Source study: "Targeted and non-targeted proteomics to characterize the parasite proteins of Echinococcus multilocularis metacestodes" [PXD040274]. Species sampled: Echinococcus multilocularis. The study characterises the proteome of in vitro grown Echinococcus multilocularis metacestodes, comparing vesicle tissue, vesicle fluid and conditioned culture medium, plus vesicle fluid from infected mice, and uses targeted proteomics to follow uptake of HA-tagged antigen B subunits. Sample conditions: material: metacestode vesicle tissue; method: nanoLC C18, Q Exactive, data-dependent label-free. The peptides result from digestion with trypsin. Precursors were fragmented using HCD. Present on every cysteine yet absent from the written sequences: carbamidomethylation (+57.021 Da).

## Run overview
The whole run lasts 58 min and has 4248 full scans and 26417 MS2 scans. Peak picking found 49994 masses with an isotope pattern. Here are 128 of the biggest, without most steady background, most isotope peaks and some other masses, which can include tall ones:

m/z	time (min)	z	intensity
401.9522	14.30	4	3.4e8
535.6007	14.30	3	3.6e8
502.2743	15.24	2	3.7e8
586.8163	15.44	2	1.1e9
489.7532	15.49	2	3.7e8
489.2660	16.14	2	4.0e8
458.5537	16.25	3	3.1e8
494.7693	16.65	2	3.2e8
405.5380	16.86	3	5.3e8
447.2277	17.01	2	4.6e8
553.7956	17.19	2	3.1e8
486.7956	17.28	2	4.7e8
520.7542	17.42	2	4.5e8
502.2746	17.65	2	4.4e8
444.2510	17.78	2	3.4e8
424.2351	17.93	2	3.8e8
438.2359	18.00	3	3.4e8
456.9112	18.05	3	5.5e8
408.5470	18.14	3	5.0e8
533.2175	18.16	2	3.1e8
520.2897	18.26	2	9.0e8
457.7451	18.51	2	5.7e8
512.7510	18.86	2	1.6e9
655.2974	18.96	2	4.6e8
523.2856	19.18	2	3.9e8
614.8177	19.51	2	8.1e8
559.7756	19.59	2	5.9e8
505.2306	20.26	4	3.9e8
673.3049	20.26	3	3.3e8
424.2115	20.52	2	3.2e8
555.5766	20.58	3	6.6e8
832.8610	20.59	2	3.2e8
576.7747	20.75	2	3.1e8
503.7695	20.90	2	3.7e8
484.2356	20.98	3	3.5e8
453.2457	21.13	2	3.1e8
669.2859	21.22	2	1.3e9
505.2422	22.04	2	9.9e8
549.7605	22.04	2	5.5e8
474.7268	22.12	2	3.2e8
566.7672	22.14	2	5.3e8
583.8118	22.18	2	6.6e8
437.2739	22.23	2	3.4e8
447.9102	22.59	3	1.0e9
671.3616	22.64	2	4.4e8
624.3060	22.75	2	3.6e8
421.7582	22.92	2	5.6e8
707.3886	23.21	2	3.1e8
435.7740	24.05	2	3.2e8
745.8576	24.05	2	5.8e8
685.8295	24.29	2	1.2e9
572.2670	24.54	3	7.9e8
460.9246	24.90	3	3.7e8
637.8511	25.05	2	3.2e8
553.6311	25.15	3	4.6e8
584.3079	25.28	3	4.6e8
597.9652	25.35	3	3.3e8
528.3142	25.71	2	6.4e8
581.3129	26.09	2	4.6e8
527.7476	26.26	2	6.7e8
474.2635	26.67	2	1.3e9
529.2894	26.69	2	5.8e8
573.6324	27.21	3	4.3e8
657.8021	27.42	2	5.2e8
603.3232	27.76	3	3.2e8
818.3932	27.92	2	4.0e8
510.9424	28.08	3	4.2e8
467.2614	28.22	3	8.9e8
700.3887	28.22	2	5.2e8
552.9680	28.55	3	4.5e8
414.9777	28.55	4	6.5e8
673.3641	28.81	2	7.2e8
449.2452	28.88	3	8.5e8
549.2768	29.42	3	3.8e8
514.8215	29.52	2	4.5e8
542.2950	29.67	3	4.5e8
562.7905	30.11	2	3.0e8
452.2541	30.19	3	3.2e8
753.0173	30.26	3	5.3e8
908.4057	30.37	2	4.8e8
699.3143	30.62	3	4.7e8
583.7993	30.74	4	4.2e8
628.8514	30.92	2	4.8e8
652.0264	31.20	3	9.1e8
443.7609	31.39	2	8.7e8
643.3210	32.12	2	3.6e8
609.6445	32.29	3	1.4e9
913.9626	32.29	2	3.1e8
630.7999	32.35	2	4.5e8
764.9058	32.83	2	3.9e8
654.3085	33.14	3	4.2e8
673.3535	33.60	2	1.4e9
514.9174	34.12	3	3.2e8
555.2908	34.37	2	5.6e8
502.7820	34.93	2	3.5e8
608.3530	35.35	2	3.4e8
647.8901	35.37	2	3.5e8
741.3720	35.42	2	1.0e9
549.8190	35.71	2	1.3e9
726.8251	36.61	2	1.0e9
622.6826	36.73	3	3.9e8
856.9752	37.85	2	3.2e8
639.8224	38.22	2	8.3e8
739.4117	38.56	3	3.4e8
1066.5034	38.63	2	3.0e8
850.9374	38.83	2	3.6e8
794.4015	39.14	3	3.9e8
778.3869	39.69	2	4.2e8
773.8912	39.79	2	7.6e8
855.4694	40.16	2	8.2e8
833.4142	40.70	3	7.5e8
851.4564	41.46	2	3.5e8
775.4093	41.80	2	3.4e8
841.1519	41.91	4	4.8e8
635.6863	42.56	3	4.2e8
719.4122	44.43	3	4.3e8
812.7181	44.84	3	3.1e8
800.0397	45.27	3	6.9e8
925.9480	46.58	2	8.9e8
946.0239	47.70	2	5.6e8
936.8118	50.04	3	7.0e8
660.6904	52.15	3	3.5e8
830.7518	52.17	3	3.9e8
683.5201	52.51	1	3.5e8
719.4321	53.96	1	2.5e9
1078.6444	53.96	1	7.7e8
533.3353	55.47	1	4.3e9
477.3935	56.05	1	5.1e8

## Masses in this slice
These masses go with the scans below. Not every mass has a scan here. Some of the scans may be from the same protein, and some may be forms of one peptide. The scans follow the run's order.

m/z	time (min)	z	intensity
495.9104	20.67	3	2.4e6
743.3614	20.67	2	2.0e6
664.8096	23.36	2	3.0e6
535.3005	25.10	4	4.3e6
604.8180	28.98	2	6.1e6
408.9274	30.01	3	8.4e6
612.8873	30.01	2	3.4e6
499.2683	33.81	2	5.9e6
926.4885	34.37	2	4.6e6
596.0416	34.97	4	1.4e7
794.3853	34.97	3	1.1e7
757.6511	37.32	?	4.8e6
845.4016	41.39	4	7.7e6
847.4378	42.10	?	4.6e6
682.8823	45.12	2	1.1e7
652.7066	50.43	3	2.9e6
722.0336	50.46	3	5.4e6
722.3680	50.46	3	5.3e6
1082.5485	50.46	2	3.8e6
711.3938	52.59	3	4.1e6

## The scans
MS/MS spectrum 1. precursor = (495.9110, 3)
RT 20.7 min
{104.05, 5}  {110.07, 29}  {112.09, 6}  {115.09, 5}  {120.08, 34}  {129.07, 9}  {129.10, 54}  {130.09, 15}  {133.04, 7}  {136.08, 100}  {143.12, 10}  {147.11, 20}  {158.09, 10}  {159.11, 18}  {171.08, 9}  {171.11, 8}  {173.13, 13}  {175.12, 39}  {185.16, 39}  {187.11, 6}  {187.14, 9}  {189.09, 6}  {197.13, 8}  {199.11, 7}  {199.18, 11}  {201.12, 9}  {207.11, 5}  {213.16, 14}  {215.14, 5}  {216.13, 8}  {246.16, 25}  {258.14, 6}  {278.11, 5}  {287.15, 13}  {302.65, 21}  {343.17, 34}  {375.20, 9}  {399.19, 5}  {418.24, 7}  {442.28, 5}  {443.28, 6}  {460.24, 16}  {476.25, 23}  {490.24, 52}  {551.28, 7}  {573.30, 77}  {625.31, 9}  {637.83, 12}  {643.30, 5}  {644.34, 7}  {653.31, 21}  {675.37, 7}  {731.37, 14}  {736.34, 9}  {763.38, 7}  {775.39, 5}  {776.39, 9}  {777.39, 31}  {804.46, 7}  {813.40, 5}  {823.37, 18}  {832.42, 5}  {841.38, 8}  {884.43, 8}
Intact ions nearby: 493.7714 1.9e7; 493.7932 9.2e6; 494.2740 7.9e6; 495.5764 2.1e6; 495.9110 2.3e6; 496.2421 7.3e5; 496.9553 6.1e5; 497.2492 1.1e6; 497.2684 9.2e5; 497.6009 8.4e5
Matched peaks: R-NH3 immonium at 112.09, F immonium at 120.08, Y immonium at 136.08, y1-NH3 at 158.09, internal TS-H2O at 171.08, internal PT-CO at 171.11, y1 at 175.12, internal TS at 189.09, internal PT at 199.11, y2 at 246.16, y5(2+) at 287.15, b3 at 343.17, y3 at 375.20, internal APTE at 399.19, y4 at 476.25, b4 at 490.24, y5 at 573.30, a5 at 625.31, y6 at 644.34, b5 at 653.31, y7 at 731.37, b6-H2O at 736.34, b7-H2O at 823.37, y8 at 832.42, b7 at 841.38
Call: RADFYTSAPTEAR via the M+1 peak
ID confidence: very strong, 99%

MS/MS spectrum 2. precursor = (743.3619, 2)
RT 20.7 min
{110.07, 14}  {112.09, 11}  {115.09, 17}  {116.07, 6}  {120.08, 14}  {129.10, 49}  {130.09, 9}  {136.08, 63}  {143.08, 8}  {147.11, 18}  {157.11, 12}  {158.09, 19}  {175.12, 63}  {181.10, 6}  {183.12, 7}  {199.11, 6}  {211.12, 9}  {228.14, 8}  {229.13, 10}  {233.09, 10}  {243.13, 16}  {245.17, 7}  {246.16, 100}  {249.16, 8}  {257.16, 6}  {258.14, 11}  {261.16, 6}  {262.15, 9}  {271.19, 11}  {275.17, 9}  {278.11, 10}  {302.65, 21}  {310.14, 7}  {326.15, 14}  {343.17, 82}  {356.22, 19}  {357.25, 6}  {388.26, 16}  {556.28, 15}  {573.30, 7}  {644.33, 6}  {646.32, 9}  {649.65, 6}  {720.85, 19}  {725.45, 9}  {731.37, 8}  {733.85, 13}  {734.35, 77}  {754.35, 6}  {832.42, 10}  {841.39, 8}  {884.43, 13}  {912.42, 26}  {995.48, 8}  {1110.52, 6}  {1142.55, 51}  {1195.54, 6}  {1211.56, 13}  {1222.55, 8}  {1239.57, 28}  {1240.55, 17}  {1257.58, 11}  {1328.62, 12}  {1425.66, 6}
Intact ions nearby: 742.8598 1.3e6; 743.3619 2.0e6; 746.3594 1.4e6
Matched peaks: R-NH3 immonium at 112.09, F immonium at 120.08, Y immonium at 136.08, y1-H2O at 157.11, y1-NH3 at 158.09, y1 at 175.12, internal PT-H2O at 181.10, internal PT at 199.11, b2-NH3 at 211.12, b2 at 228.14, y2-NH3 at 229.13, y2 at 246.16, b3-NH3 at 326.15, b3 at 343.17, y5-NH3 at 556.28, y5 at 573.30, y6 at 644.33, y7 at 731.37, p-H2O(2+) at 733.85, p-NH3(2+) at 734.35, b6 at 754.35, y8 at 832.42, b7 at 841.39, b8 at 912.42, y9 at 995.48, b10 at 1110.52, y10 at 1142.55, b11-NH3 at 1222.55, b11 at 1239.57, y11-NH3 at 1240.55, y11 at 1257.58, y12 at 1328.62
Call: RADFYTSAPTEAR via the M+1 peak
ID confidence: very strong, 99%

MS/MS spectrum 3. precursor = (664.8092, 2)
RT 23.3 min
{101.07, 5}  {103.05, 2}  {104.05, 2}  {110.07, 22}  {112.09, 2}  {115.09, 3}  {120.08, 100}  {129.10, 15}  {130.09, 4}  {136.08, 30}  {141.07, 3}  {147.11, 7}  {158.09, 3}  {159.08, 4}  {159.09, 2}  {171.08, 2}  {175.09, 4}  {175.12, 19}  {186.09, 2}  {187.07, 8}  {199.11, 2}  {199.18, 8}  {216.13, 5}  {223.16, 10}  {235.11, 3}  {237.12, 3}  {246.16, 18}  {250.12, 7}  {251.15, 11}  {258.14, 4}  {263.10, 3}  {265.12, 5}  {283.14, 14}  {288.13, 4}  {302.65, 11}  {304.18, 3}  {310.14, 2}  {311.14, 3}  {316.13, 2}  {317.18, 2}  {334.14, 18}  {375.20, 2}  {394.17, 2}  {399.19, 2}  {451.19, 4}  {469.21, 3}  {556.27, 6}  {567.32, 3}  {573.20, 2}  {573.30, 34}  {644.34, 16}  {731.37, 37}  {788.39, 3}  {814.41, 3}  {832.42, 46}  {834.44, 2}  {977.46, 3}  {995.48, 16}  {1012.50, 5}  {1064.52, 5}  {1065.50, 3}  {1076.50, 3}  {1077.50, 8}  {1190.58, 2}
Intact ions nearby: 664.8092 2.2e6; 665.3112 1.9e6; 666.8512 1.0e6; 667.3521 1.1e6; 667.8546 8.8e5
Matched peaks: R-NH3 immonium at 112.09, F immonium at 120.08, Y immonium at 136.08, y1-NH3 at 158.09, a2 at 159.08, y1 at 175.12, b2 at 187.07, internal PT at 199.11, internal YT-CO at 237.12, y2 at 246.16, internal DF at 263.10, internal YT at 265.12, internal FY-CO at 283.14, internal FY at 311.14, b3-H2O at 316.13, b3 at 334.14, y3 at 375.20, internal APTE at 399.19, y5-NH3 at 556.27, y5 at 573.30, y6 at 644.34, y7 at 731.37, y8-H2O at 814.41, y8 at 832.42, y9-H2O at 977.46, y9 at 995.48
Call: ADFYTSAPTEAR
ID confidence: very strong, 99%

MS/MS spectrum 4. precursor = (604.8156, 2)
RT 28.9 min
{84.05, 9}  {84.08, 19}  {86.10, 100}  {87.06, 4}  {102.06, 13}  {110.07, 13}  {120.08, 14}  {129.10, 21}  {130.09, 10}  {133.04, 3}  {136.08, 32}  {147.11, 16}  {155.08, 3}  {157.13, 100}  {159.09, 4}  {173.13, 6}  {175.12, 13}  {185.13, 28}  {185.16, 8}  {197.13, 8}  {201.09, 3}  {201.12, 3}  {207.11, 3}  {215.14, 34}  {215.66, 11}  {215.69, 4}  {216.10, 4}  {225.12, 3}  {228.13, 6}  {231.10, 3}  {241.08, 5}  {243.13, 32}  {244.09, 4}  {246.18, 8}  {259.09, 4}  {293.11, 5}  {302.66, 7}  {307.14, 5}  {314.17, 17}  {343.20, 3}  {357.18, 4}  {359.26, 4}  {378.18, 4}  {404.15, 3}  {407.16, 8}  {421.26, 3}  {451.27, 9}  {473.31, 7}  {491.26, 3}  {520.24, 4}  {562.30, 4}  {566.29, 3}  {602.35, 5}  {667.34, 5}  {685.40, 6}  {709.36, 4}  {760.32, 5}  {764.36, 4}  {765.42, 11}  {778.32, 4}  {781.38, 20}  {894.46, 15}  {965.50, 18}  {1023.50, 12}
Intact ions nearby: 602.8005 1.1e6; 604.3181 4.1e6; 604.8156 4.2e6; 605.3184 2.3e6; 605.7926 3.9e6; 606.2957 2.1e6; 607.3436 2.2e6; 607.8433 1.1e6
Matched peaks: E-H2O immonium at 84.05, L/I immonium at 86.10, N immonium at 87.06, E immonium at 102.06, Y immonium at 136.08, internal AI-CO at 157.13, y1 at 175.12, internal AI at 185.13, internal EA at 201.09, a2 at 215.14, internal NT at 216.10, b2-H2O at 225.12, internal IN at 228.13, b2 at 243.13, b3 at 314.17, y3 at 451.27, y4 at 566.29, y5 at 667.34, y6-NH3 at 764.36, y6 at 781.38, y7 at 894.46, y8 at 965.50
Call: LEAINTDLYR via the M+1 peak
ID confidence: strong, 90%

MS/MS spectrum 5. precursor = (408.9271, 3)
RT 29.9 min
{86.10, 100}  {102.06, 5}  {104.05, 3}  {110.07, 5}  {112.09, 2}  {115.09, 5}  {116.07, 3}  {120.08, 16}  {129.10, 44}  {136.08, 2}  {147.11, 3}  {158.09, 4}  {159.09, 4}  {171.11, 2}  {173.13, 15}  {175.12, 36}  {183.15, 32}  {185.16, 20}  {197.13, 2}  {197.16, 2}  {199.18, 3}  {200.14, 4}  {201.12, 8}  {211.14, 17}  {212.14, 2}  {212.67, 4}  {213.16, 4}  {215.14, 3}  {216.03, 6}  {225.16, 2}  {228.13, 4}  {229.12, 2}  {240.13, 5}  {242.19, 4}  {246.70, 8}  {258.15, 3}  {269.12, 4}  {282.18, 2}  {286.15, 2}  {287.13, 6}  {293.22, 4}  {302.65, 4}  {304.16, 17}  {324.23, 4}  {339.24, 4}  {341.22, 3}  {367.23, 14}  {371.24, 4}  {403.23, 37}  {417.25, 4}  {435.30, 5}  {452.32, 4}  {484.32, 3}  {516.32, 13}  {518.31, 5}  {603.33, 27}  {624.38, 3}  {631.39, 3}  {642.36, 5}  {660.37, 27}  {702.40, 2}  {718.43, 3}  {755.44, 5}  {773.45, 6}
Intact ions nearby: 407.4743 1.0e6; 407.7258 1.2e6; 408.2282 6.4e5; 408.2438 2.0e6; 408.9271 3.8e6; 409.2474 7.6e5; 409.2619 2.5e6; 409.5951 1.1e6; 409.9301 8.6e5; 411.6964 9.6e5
Matched peaks: L/I immonium at 86.10, E immonium at 102.06, R-NH3 immonium at 112.09, y1-NH3 at 158.09, internal IG at 171.11, internal SL-CO at 173.13, y1 at 175.12, internal PI-CO at 183.15, internal LV-CO at 185.16, internal SL at 201.12, internal PI at 211.14, internal LV at 213.16, b2-NH3 at 225.16, internal VE at 229.12, internal IGS-H2O at 240.13, b2 at 242.19, internal IGS at 258.15, y2-H2O at 286.15, y2-NH3 at 287.13, y2 at 304.16, internal PII at 324.23, b3 at 339.24, y3 at 403.23, b4-NH3 at 435.30, b4 at 452.32, y4 at 516.32, y6-H2O at 642.36, y6 at 660.37, y7-H2O at 755.44, y7 at 773.45
Call: LKPIIGSLVER
ID confidence: very strong, 98%

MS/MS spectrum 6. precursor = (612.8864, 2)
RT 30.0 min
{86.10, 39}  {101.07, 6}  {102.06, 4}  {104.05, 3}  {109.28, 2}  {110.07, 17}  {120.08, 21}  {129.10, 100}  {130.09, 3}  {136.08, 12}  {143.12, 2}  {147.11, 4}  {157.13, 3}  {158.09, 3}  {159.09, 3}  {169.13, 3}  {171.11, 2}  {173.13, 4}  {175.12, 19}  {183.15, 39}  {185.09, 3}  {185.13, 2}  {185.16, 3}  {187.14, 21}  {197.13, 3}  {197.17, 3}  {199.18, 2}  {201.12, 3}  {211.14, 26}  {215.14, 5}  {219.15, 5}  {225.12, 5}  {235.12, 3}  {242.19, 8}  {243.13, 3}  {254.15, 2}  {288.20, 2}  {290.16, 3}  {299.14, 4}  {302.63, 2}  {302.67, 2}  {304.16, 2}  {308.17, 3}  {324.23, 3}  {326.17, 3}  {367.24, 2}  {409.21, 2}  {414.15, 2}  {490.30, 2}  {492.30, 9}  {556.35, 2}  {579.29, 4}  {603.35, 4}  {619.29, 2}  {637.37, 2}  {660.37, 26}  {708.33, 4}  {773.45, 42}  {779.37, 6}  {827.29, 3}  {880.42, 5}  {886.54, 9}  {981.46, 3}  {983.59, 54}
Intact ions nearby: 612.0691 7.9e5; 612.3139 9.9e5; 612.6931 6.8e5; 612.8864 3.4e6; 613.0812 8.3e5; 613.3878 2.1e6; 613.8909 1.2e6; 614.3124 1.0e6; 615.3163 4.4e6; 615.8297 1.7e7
The same neutral mass as scan 5, in a different charge state and at about the same time. Recurring here: scan 5's b2, y1, y2, y6 and y7.
Matched peaks: L/I immonium at 86.10, E immonium at 102.06, y1-NH3 at 158.09, y1 at 175.12, b2 at 242.19, y2 at 304.16, internal PII at 324.23, y9(2+) at 492.30, y10(2+) at 556.35, y5 at 603.35, y6 at 660.37, y7 at 773.45, y8 at 886.54, y9 at 983.59
Call: LKPIIGSLVER
ID confidence: very strong, 99%

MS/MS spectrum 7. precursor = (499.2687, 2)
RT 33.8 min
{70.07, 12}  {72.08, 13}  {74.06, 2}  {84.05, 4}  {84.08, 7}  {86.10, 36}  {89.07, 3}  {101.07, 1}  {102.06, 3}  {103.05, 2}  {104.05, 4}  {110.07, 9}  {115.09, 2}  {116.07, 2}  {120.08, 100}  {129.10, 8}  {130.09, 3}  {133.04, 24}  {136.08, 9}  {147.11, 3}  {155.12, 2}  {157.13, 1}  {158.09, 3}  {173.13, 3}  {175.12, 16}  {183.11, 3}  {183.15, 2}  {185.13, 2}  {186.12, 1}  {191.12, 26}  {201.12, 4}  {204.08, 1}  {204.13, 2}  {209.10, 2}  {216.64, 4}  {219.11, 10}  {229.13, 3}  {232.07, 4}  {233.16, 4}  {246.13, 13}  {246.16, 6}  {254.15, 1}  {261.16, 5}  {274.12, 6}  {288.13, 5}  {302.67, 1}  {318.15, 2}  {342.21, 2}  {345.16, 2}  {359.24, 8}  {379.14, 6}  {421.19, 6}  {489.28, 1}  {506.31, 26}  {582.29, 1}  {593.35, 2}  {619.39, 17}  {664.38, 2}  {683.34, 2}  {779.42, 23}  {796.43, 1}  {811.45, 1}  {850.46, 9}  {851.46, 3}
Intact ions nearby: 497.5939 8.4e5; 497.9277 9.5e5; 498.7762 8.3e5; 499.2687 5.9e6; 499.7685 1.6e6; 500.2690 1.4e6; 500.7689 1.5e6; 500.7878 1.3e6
Matched peaks: L/I immonium at 86.10, F immonium at 120.08, C(cam) immonium at 133.04, internal IA-CO at 157.13, y1-NH3 at 158.09, y1 at 175.12, internal IA at 185.13, a2 at 191.12, internal AC-CO at 204.08, b2 at 219.11, y2-NH3 at 229.13, internal AC at 232.07, internal LF-CO at 233.16, internal CL-CO at 246.13, y2 at 246.16, internal LF at 261.16, internal CL at 274.12, y3-NH3 at 342.21, internal ACL at 345.16, y3 at 359.24, b3 at 379.14, internal CLF at 421.19, y4-NH3 at 489.28, y4 at 506.31, y5 at 619.39, y6 at 779.42, y7 at 850.46
Call: FACLFIAR
ID confidence: very strong, 99%

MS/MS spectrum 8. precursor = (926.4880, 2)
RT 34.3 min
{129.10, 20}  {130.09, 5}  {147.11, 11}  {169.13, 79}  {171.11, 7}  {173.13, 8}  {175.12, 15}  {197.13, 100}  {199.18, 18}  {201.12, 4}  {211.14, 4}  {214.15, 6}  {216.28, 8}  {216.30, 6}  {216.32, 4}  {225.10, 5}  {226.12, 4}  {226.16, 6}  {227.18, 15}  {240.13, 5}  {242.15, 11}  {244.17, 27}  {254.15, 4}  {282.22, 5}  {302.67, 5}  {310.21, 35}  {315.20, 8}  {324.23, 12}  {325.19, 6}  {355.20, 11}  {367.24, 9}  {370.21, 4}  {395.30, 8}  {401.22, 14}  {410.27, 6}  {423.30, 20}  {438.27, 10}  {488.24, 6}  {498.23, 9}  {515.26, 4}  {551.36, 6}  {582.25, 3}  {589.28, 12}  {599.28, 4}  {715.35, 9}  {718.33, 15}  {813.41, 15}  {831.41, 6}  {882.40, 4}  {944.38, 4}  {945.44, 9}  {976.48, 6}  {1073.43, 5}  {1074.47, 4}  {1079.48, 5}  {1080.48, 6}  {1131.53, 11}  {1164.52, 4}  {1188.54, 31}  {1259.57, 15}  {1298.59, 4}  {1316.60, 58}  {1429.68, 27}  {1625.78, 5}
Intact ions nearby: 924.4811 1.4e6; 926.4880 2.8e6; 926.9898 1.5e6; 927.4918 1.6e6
Matched peaks: y1-H2O at 129.10, y1-NH3 at 130.09, y1 at 147.11, internal PV-CO at 169.13, internal IG at 171.11, internal PV at 197.13, a2 at 199.18, internal LP at 211.14, y2-H2O at 226.16, b2 at 227.18, internal IGA at 242.15, y2 at 244.17, internal LPV at 310.21, b3 at 324.23, y3-H2O at 355.20, internal PVIG at 367.24, a4 at 395.30, b4 at 423.30, internal PVIGA at 438.27, y4 at 488.24, y5 at 589.28, y14(2+) at 715.35, y6 at 718.33, y16(2+) at 813.41, y7 at 831.41, y10 at 1131.53, y11 at 1188.54, y12 at 1259.57, y13-H2O at 1298.59, y13 at 1316.60, y14 at 1429.68
Call: LLPVIGAGGENIETDEPK
ID confidence: very strong, 99%

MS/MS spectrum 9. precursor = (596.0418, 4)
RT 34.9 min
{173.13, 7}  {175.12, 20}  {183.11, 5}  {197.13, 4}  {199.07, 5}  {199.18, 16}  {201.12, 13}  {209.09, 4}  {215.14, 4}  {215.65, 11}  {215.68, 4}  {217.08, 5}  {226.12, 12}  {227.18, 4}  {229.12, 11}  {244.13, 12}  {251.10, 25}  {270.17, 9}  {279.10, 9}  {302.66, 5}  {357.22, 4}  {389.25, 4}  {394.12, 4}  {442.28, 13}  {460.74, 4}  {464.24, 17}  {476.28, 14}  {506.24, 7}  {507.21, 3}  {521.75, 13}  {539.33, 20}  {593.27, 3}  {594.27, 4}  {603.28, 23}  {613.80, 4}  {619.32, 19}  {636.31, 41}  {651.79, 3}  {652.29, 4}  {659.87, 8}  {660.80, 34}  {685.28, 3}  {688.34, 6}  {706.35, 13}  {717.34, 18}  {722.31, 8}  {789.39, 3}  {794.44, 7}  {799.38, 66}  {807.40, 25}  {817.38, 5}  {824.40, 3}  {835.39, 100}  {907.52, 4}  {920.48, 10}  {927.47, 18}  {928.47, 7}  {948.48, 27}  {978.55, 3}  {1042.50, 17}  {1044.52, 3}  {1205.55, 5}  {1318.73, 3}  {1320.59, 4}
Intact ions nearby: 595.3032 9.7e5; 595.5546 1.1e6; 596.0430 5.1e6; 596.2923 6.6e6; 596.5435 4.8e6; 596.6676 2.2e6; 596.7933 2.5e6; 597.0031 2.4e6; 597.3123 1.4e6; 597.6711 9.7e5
Matched peaks: a2 at 173.13, y1 at 175.12, b2-H2O at 183.11, internal TL-H2O at 197.13, internal SE-H2O at 199.07, internal IL-CO at 199.18, b2 at 201.12, internal TL at 215.14, internal SE at 217.08, internal IL at 227.18, internal LD at 229.12, internal DK at 244.13, internal DY-CO at 251.10, internal DY at 279.10, b3 at 357.22, y3 at 389.25, internal DYD at 394.12, y7(2+) at 464.24, y4 at 476.28, internal SRFD at 506.24, internal LDYD at 507.21, y8(2+) at 521.75, y9-H2O(2+) at 594.27, y9(2+) at 603.28, b5 at 619.32, y5 at 636.31, y10-H2O(2+) at 651.79, y10-NH3(2+) at 652.29, y10(2+) at 660.80, b6-H2O at 688.34, b6 at 706.35, y11(2+) at 717.34, y6 at 799.38, a7 at 807.40, b7-H2O at 817.38, b7 at 835.39, a8 at 920.48, y7 at 927.47, b8 at 948.48, y8 at 1042.50, y9 at 1205.55, y10 at 1320.59
Call: LSRFDSEILDYDKYCSTLR
ID confidence: very strong, 99%

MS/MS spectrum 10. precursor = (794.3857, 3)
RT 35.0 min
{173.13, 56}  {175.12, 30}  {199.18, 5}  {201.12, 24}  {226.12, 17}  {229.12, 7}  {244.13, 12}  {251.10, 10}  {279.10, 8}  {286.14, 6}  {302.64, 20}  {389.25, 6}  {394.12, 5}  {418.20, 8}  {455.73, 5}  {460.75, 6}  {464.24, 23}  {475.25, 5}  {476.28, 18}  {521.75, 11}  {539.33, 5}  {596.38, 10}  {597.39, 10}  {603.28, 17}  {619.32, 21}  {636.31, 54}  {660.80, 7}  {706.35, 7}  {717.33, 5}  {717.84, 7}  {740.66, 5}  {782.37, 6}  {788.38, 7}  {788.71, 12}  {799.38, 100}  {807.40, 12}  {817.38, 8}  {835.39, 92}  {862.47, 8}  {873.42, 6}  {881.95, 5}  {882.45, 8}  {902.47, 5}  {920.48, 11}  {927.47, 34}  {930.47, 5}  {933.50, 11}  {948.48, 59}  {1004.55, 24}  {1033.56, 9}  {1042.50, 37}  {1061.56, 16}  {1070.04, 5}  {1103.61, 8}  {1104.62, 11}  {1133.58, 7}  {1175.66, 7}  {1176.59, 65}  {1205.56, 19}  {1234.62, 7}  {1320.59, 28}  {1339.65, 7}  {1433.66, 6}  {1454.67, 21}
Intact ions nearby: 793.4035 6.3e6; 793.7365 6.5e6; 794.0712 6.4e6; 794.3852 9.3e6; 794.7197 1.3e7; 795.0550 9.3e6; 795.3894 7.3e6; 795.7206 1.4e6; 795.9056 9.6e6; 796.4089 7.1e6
The same neutral mass as scan 9, in a different charge state and at about the same time. Recurring here: that scan's y7(2+), y8, y8(2+), y9, y9(2+), y10, y10(2+) and y11(2+).
Matched peaks: a2 at 173.13, y1 at 175.12, b2 at 201.12, internal LD at 229.12, internal DK at 244.13, internal DY-CO at 251.10, internal DY at 279.10, y3 at 389.25, internal DYD at 394.12, b7(2+) at 418.20, y7-NH3(2+) at 455.73, y7(2+) at 464.24, y4 at 476.28, y8(2+) at 521.75, y9(2+) at 603.28, b5 at 619.32, y5 at 636.31, y10(2+) at 660.80, b6 at 706.35, y11(2+) at 717.33, y11(2+) iso1 at 717.84, p-H2O(3+) at 788.38, p-NH3(3+) at 788.71, y6 at 799.38, a7 at 807.40, b7-H2O at 817.38, b7 at 835.39, b14(2+) at 873.42, a8 at 920.48, y7 at 927.47, b8-H2O at 930.47, b8 at 948.48, y8 at 1042.50, b9 at 1061.56, b10 at 1176.59, y9 at 1205.56, y10 at 1320.59, b11 at 1339.65, y11 at 1433.66, b12 at 1454.67
Call: LSRFDSEILDYDKYCSTLR
ID confidence: very strong, 99%

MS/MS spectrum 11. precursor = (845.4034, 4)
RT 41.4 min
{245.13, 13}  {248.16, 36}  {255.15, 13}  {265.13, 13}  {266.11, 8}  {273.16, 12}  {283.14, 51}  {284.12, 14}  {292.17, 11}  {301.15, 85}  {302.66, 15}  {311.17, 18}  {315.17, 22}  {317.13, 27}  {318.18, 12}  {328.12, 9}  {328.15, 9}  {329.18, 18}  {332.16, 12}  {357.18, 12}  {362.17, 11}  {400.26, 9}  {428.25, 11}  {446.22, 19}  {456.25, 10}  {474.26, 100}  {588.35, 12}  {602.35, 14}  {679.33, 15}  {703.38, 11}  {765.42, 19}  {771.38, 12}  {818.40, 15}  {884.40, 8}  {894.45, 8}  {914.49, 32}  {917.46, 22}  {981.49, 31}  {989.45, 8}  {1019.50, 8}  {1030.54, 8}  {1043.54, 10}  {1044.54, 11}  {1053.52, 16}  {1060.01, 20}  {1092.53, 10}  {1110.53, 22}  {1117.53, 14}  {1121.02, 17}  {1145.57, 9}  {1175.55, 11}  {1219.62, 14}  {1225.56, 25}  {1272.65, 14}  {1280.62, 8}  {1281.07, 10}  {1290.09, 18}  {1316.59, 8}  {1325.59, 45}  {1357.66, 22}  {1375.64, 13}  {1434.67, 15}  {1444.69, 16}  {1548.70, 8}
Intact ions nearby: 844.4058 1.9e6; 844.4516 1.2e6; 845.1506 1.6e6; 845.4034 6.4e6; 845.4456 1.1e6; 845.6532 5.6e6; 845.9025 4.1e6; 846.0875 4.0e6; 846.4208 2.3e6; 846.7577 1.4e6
Matched peaks: no ion series assigned
Call: no confident match

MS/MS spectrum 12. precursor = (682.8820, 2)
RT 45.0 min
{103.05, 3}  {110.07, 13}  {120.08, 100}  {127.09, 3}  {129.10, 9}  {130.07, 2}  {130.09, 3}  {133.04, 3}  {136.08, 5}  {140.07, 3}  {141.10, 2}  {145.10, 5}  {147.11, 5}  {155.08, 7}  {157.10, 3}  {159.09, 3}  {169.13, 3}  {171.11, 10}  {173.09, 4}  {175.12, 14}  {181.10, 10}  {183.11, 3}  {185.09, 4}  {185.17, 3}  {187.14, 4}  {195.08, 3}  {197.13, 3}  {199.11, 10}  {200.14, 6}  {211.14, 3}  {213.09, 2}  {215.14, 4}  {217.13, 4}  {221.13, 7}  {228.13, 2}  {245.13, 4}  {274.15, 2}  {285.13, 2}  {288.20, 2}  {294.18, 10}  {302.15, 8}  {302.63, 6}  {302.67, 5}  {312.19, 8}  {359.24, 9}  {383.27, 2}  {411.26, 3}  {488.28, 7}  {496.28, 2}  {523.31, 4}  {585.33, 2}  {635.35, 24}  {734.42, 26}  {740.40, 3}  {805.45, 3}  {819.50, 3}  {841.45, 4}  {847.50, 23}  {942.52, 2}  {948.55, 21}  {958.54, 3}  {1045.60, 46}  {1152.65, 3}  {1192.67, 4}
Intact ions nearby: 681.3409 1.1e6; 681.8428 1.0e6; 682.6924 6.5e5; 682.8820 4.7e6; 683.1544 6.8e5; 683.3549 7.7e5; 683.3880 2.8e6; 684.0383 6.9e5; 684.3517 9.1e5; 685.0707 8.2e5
Matched peaks: F immonium at 120.08, a2 at 145.10, b2-H2O at 155.08, internal PT-CO at 171.11, b2 at 173.09, y1 at 175.12, internal PT-H2O at 181.10, internal TL-CO at 187.14, internal TL-H2O at 197.13, internal PT at 199.11, internal TL at 215.14, internal FP-CO at 217.13, internal FP at 245.13, y2 at 288.20, internal PTL-H2O at 294.18, b3-H2O at 302.15, internal PTL at 312.19, y3 at 359.24, internal PTLV at 411.26, y4 at 488.28, y9(2+) at 523.31, y5 at 635.35, y6 at 734.42, y7 at 847.50, y8 at 948.55, y9 at 1045.60, y10 at 1192.67
Call: ATFPTLVFEAIR
ID confidence: very strong, 99%

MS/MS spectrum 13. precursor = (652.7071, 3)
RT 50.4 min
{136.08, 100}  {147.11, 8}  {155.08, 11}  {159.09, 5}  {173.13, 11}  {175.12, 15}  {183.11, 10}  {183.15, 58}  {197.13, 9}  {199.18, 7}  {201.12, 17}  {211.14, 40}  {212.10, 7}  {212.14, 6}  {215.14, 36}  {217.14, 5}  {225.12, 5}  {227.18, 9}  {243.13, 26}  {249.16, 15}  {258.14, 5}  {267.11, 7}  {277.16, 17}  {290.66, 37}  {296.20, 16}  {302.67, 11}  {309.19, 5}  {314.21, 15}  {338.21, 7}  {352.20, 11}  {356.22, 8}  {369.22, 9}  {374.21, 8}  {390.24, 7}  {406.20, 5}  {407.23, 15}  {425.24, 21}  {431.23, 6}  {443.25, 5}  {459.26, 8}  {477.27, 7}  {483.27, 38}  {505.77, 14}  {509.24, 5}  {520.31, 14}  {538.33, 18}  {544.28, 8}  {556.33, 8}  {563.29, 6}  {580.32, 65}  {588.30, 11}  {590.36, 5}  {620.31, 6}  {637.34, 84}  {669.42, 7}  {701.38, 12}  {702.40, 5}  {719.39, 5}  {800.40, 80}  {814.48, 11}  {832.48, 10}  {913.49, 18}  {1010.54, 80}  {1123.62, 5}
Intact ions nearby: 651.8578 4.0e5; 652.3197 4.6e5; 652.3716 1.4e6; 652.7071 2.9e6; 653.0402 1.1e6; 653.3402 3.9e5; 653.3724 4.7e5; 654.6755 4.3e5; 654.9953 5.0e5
Matched peaks: Y immonium at 136.08, internal GP at 155.08, internal LS-CO at 173.13, y1 at 175.12, internal LS-H2O at 183.11, internal LP-CO at 183.15, internal LL-CO at 199.18, internal LS at 201.12, internal LP at 211.14, internal GPG at 212.10, a2 at 215.14, b2-H2O at 225.12, internal LL at 227.18, b2 at 243.13, internal LY-CO at 249.16, internal LY at 277.16, y6(2+) at 290.66, internal LLS-H2O at 296.20, internal LLS at 314.21, b3-H2O at 338.21, y3-NH3 at 352.20, b3 at 356.22, y3 at 369.22, internal YLP at 374.21, internal LLY at 390.24, b4-H2O at 425.24, internal PLYG at 431.23, b4 at 443.25, internal SLLY at 477.27, y5 at 483.27, y10(2+) at 505.77, b5-H2O at 538.33, b5 at 556.33, y6-NH3 at 563.29, y6 at 580.32, y7-NH3 at 620.31, y7 at 637.34, b6 at 669.42, y8 at 800.40, b7-H2O at 814.48, b7 at 832.48, y9 at 913.49, y10 at 1010.54, y11 at 1123.62
Call: ELLSLLYLPLYGPGGPPR via the M+1 peak
ID confidence: very strong, 99%

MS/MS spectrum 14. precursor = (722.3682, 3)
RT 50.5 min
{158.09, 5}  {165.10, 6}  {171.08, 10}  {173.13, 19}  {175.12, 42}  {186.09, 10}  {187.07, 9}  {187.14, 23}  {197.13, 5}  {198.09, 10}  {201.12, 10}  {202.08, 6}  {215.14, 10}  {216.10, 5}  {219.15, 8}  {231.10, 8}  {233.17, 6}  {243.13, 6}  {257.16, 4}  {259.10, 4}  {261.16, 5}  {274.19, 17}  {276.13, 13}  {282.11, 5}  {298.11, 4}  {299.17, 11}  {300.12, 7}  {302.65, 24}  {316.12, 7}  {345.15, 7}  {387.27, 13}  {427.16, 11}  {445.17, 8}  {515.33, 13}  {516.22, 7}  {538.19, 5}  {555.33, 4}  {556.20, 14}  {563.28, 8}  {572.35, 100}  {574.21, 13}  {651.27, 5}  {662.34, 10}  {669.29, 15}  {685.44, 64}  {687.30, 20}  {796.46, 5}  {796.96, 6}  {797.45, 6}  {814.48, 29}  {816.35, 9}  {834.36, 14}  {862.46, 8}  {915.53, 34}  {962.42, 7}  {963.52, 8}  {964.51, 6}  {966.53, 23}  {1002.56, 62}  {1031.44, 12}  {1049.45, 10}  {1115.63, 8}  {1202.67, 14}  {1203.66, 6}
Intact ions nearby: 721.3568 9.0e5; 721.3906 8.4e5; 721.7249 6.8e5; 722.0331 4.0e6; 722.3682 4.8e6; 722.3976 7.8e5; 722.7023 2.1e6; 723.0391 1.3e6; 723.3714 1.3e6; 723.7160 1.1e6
Matched peaks: y1-NH3 at 158.09, internal SL-CO at 173.13, y1 at 175.12, internal GQ at 186.09, internal GE at 187.07, internal QS-H2O at 198.09, internal SL at 201.12, b3 at 202.08, internal EL-CO at 215.14, internal QS at 216.10, internal TE at 231.10, internal LF-CO at 233.17, internal EL at 243.13, y2-NH3 at 257.16, b4 at 259.10, internal LF at 261.16, y2 at 274.19, internal FQ at 276.13, b5-H2O at 298.11, internal LGQ at 299.17, y3 at 387.27, b6-H2O at 427.16, b6 at 445.17, y4 at 515.33, y5-NH3 at 555.33, b7-H2O at 556.20, y5 at 572.35, b7 at 574.21, b8-H2O at 669.29, y6 at 685.44, b8 at 687.30, y7-H2O at 796.46, y7-NH3 at 797.45, y7 at 814.48, b9-H2O at 816.35, b9 at 834.36, y8 at 915.53, b10 at 962.42, y9 at 1002.56, b11-H2O at 1031.44, b11 at 1049.45, y11 at 1202.67
Call: SGGGGEELFQSLSTELGQLVR via the M+1 peak
ID confidence: very strong, 99%

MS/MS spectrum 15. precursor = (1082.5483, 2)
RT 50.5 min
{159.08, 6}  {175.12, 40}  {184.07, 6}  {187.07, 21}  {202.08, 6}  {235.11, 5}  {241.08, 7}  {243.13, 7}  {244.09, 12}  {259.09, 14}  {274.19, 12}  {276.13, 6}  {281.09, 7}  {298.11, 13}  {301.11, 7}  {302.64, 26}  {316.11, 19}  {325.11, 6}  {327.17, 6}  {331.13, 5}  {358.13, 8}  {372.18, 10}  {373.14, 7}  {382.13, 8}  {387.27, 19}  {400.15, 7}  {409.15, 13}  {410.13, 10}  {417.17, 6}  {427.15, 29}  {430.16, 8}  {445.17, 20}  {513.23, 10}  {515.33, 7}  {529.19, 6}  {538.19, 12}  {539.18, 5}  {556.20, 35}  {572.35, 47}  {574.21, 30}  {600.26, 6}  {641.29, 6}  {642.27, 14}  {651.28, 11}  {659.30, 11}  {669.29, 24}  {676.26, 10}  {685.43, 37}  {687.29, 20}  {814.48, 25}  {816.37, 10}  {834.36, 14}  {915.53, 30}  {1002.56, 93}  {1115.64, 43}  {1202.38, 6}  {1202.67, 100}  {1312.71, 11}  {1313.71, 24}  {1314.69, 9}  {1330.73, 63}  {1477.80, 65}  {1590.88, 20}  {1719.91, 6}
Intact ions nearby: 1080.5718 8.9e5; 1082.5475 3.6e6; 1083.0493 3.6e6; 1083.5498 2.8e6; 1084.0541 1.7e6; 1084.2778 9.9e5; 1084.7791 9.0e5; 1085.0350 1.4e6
Matched peaks: internal GE-CO at 159.08, y1 at 175.12, b3-H2O at 184.07, internal GE at 187.07, b3 at 202.08, internal EE-H2O at 241.08, internal EL at 243.13, internal GGE at 244.09, internal EE at 259.09, y2 at 274.19, internal FQ at 276.13, b5-H2O at 298.11, internal GGGE at 301.11, internal GEE at 316.11, internal GGEE at 373.14, y3 at 387.27, a6 at 417.17, b6-H2O at 427.15, b6 at 445.17, y4 at 515.33, b7-H2O at 556.20, y5 at 572.35, b7 at 574.21, a8 at 659.30, b8-H2O at 669.29, y6 at 685.43, b8 at 687.29, y7 at 814.48, b9 at 834.36, y8 at 915.53, y9 at 1002.56, y10 at 1115.64, y11 at 1202.67, y12-H2O at 1312.71, y12-NH3 at 1313.71, y12 at 1330.73, y13 at 1477.80, y14 at 1590.88, y15 at 1719.91
Call: SGGGGEELFQSLSTELGQLVR
ID confidence: very strong, 99%

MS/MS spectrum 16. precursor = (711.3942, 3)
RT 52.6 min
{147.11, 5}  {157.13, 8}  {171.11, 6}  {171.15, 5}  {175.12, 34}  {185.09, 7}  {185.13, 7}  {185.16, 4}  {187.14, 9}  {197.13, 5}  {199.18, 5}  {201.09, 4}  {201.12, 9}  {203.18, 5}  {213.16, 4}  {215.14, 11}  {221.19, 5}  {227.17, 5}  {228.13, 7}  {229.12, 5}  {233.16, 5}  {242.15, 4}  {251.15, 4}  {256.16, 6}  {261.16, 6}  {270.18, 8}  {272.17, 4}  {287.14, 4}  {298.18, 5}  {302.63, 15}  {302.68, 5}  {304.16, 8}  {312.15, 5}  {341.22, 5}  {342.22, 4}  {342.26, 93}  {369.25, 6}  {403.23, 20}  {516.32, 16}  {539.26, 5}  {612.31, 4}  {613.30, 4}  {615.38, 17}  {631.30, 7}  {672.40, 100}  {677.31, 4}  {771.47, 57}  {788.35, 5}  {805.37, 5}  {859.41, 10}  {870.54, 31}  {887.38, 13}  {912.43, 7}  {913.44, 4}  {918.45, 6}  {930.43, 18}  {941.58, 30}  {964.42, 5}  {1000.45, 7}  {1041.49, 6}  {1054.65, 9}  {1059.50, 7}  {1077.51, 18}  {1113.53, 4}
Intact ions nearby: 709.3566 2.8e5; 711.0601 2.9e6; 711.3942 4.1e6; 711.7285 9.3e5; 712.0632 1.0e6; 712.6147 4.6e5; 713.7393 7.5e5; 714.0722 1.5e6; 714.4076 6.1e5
Matched peaks: internal LA-CO at 157.13, internal AV at 171.11, y1 at 175.12, internal LA at 185.13, internal VL-CO at 185.16, a2 at 187.14, b2-H2O at 197.13, internal EA at 201.09, internal DL-CO at 201.12, internal VL at 213.16, b2 at 215.14, internal DL at 229.12, internal FL-CO at 233.16, internal VVG at 256.16, internal FL at 261.16, internal AVV at 270.18, y2-NH3 at 287.14, b3-H2O at 298.18, y2 at 304.16, internal VGVL at 369.25, y3 at 403.23, y4 at 516.32, y5 at 615.38, b6 at 631.30, y6 at 672.40, y7 at 771.47, b8 at 859.41, y8 at 870.54, b9-H2O at 912.43, b9 at 930.43, y9 at 941.58, y10 at 1054.65, b10-H2O at 1059.50, b10 at 1077.51
Call: ITTEADLDAFLAVVGVLVER via the M+1 peak
ID confidence: very strong, 99%

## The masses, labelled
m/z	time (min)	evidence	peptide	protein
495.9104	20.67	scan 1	RADFYTSAPTEAR via the M+1 peak	Vacuolar protein sorting-associated protein 35 (A0A087VXQ3)
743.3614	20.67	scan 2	RADFYTSAPTEAR via the M+1 peak	Vacuolar protein sorting-associated protein 35 (A0A087VXQ3)
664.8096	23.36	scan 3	ADFYTSAPTEAR	Vacuolar protein sorting-associated protein 35 (A0A087VXQ3)
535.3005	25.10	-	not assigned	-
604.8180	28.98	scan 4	LEAINTDLYR via the M+1 peak	Vacuolar protein sorting-associated protein 35 (A0A087VXQ3)
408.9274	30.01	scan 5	LKPIIGSLVER	Vacuolar protein sorting-associated protein 35 (A0A087VXQ3)
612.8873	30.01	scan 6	LKPIIGSLVER	Vacuolar protein sorting-associated protein 35 (A0A087VXQ3)
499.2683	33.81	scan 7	FACLFIAR	Vacuolar protein sorting-associated protein 35 (A0A087VXQ3)
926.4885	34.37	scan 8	LLPVIGAGGENIETDEPK	Vacuolar protein sorting-associated protein 35 (A0A087VXQ3)
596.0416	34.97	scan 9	LSRFDSEILDYDKYCSTLR	Aconitate hydratase, mitochondrial (A0A087VZY6)
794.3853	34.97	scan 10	LSRFDSEILDYDKYCSTLR	Aconitate hydratase, mitochondrial (A0A087VZY6)
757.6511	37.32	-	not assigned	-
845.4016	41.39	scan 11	not assigned	-
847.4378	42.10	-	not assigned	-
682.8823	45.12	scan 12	ATFPTLVFEAIR	Vacuolar protein sorting-associated protein 35 (A0A087VXQ3)
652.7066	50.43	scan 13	ELLSLLYLPLYGPGGPPR via the M+1 peak	Vacuolar protein sorting-associated protein 35 (A0A087VXQ3)
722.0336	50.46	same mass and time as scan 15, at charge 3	SGGGGEELFQSLSTELGQLVR	Vacuolar protein sorting-associated protein 35 (A0A087VXQ3)
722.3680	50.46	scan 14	SGGGGEELFQSLSTELGQLVR via the M+1 peak	Vacuolar protein sorting-associated protein 35 (A0A087VXQ3)
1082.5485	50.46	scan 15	SGGGGEELFQSLSTELGQLVR	Vacuolar protein sorting-associated protein 35 (A0A087VXQ3)
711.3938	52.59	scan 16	ITTEADLDAFLAVVGVLVER via the M+1 peak	Vacuolar protein sorting-associated protein 35 (A0A087VXQ3)

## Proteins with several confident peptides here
- Scans 1, 2, 3, 4, 5, 6, 7, 8, 12, 13, 14, 15 and 16: 10 peptides of Vacuolar protein sorting-associated protein 35 (EmuJ_000083200, A0A087VXQ3). These scans cover residues 233-242, 298-308, 319-339, 341-353, 412-429, 490-497, 515-534 and 602-631 of its 879 residues.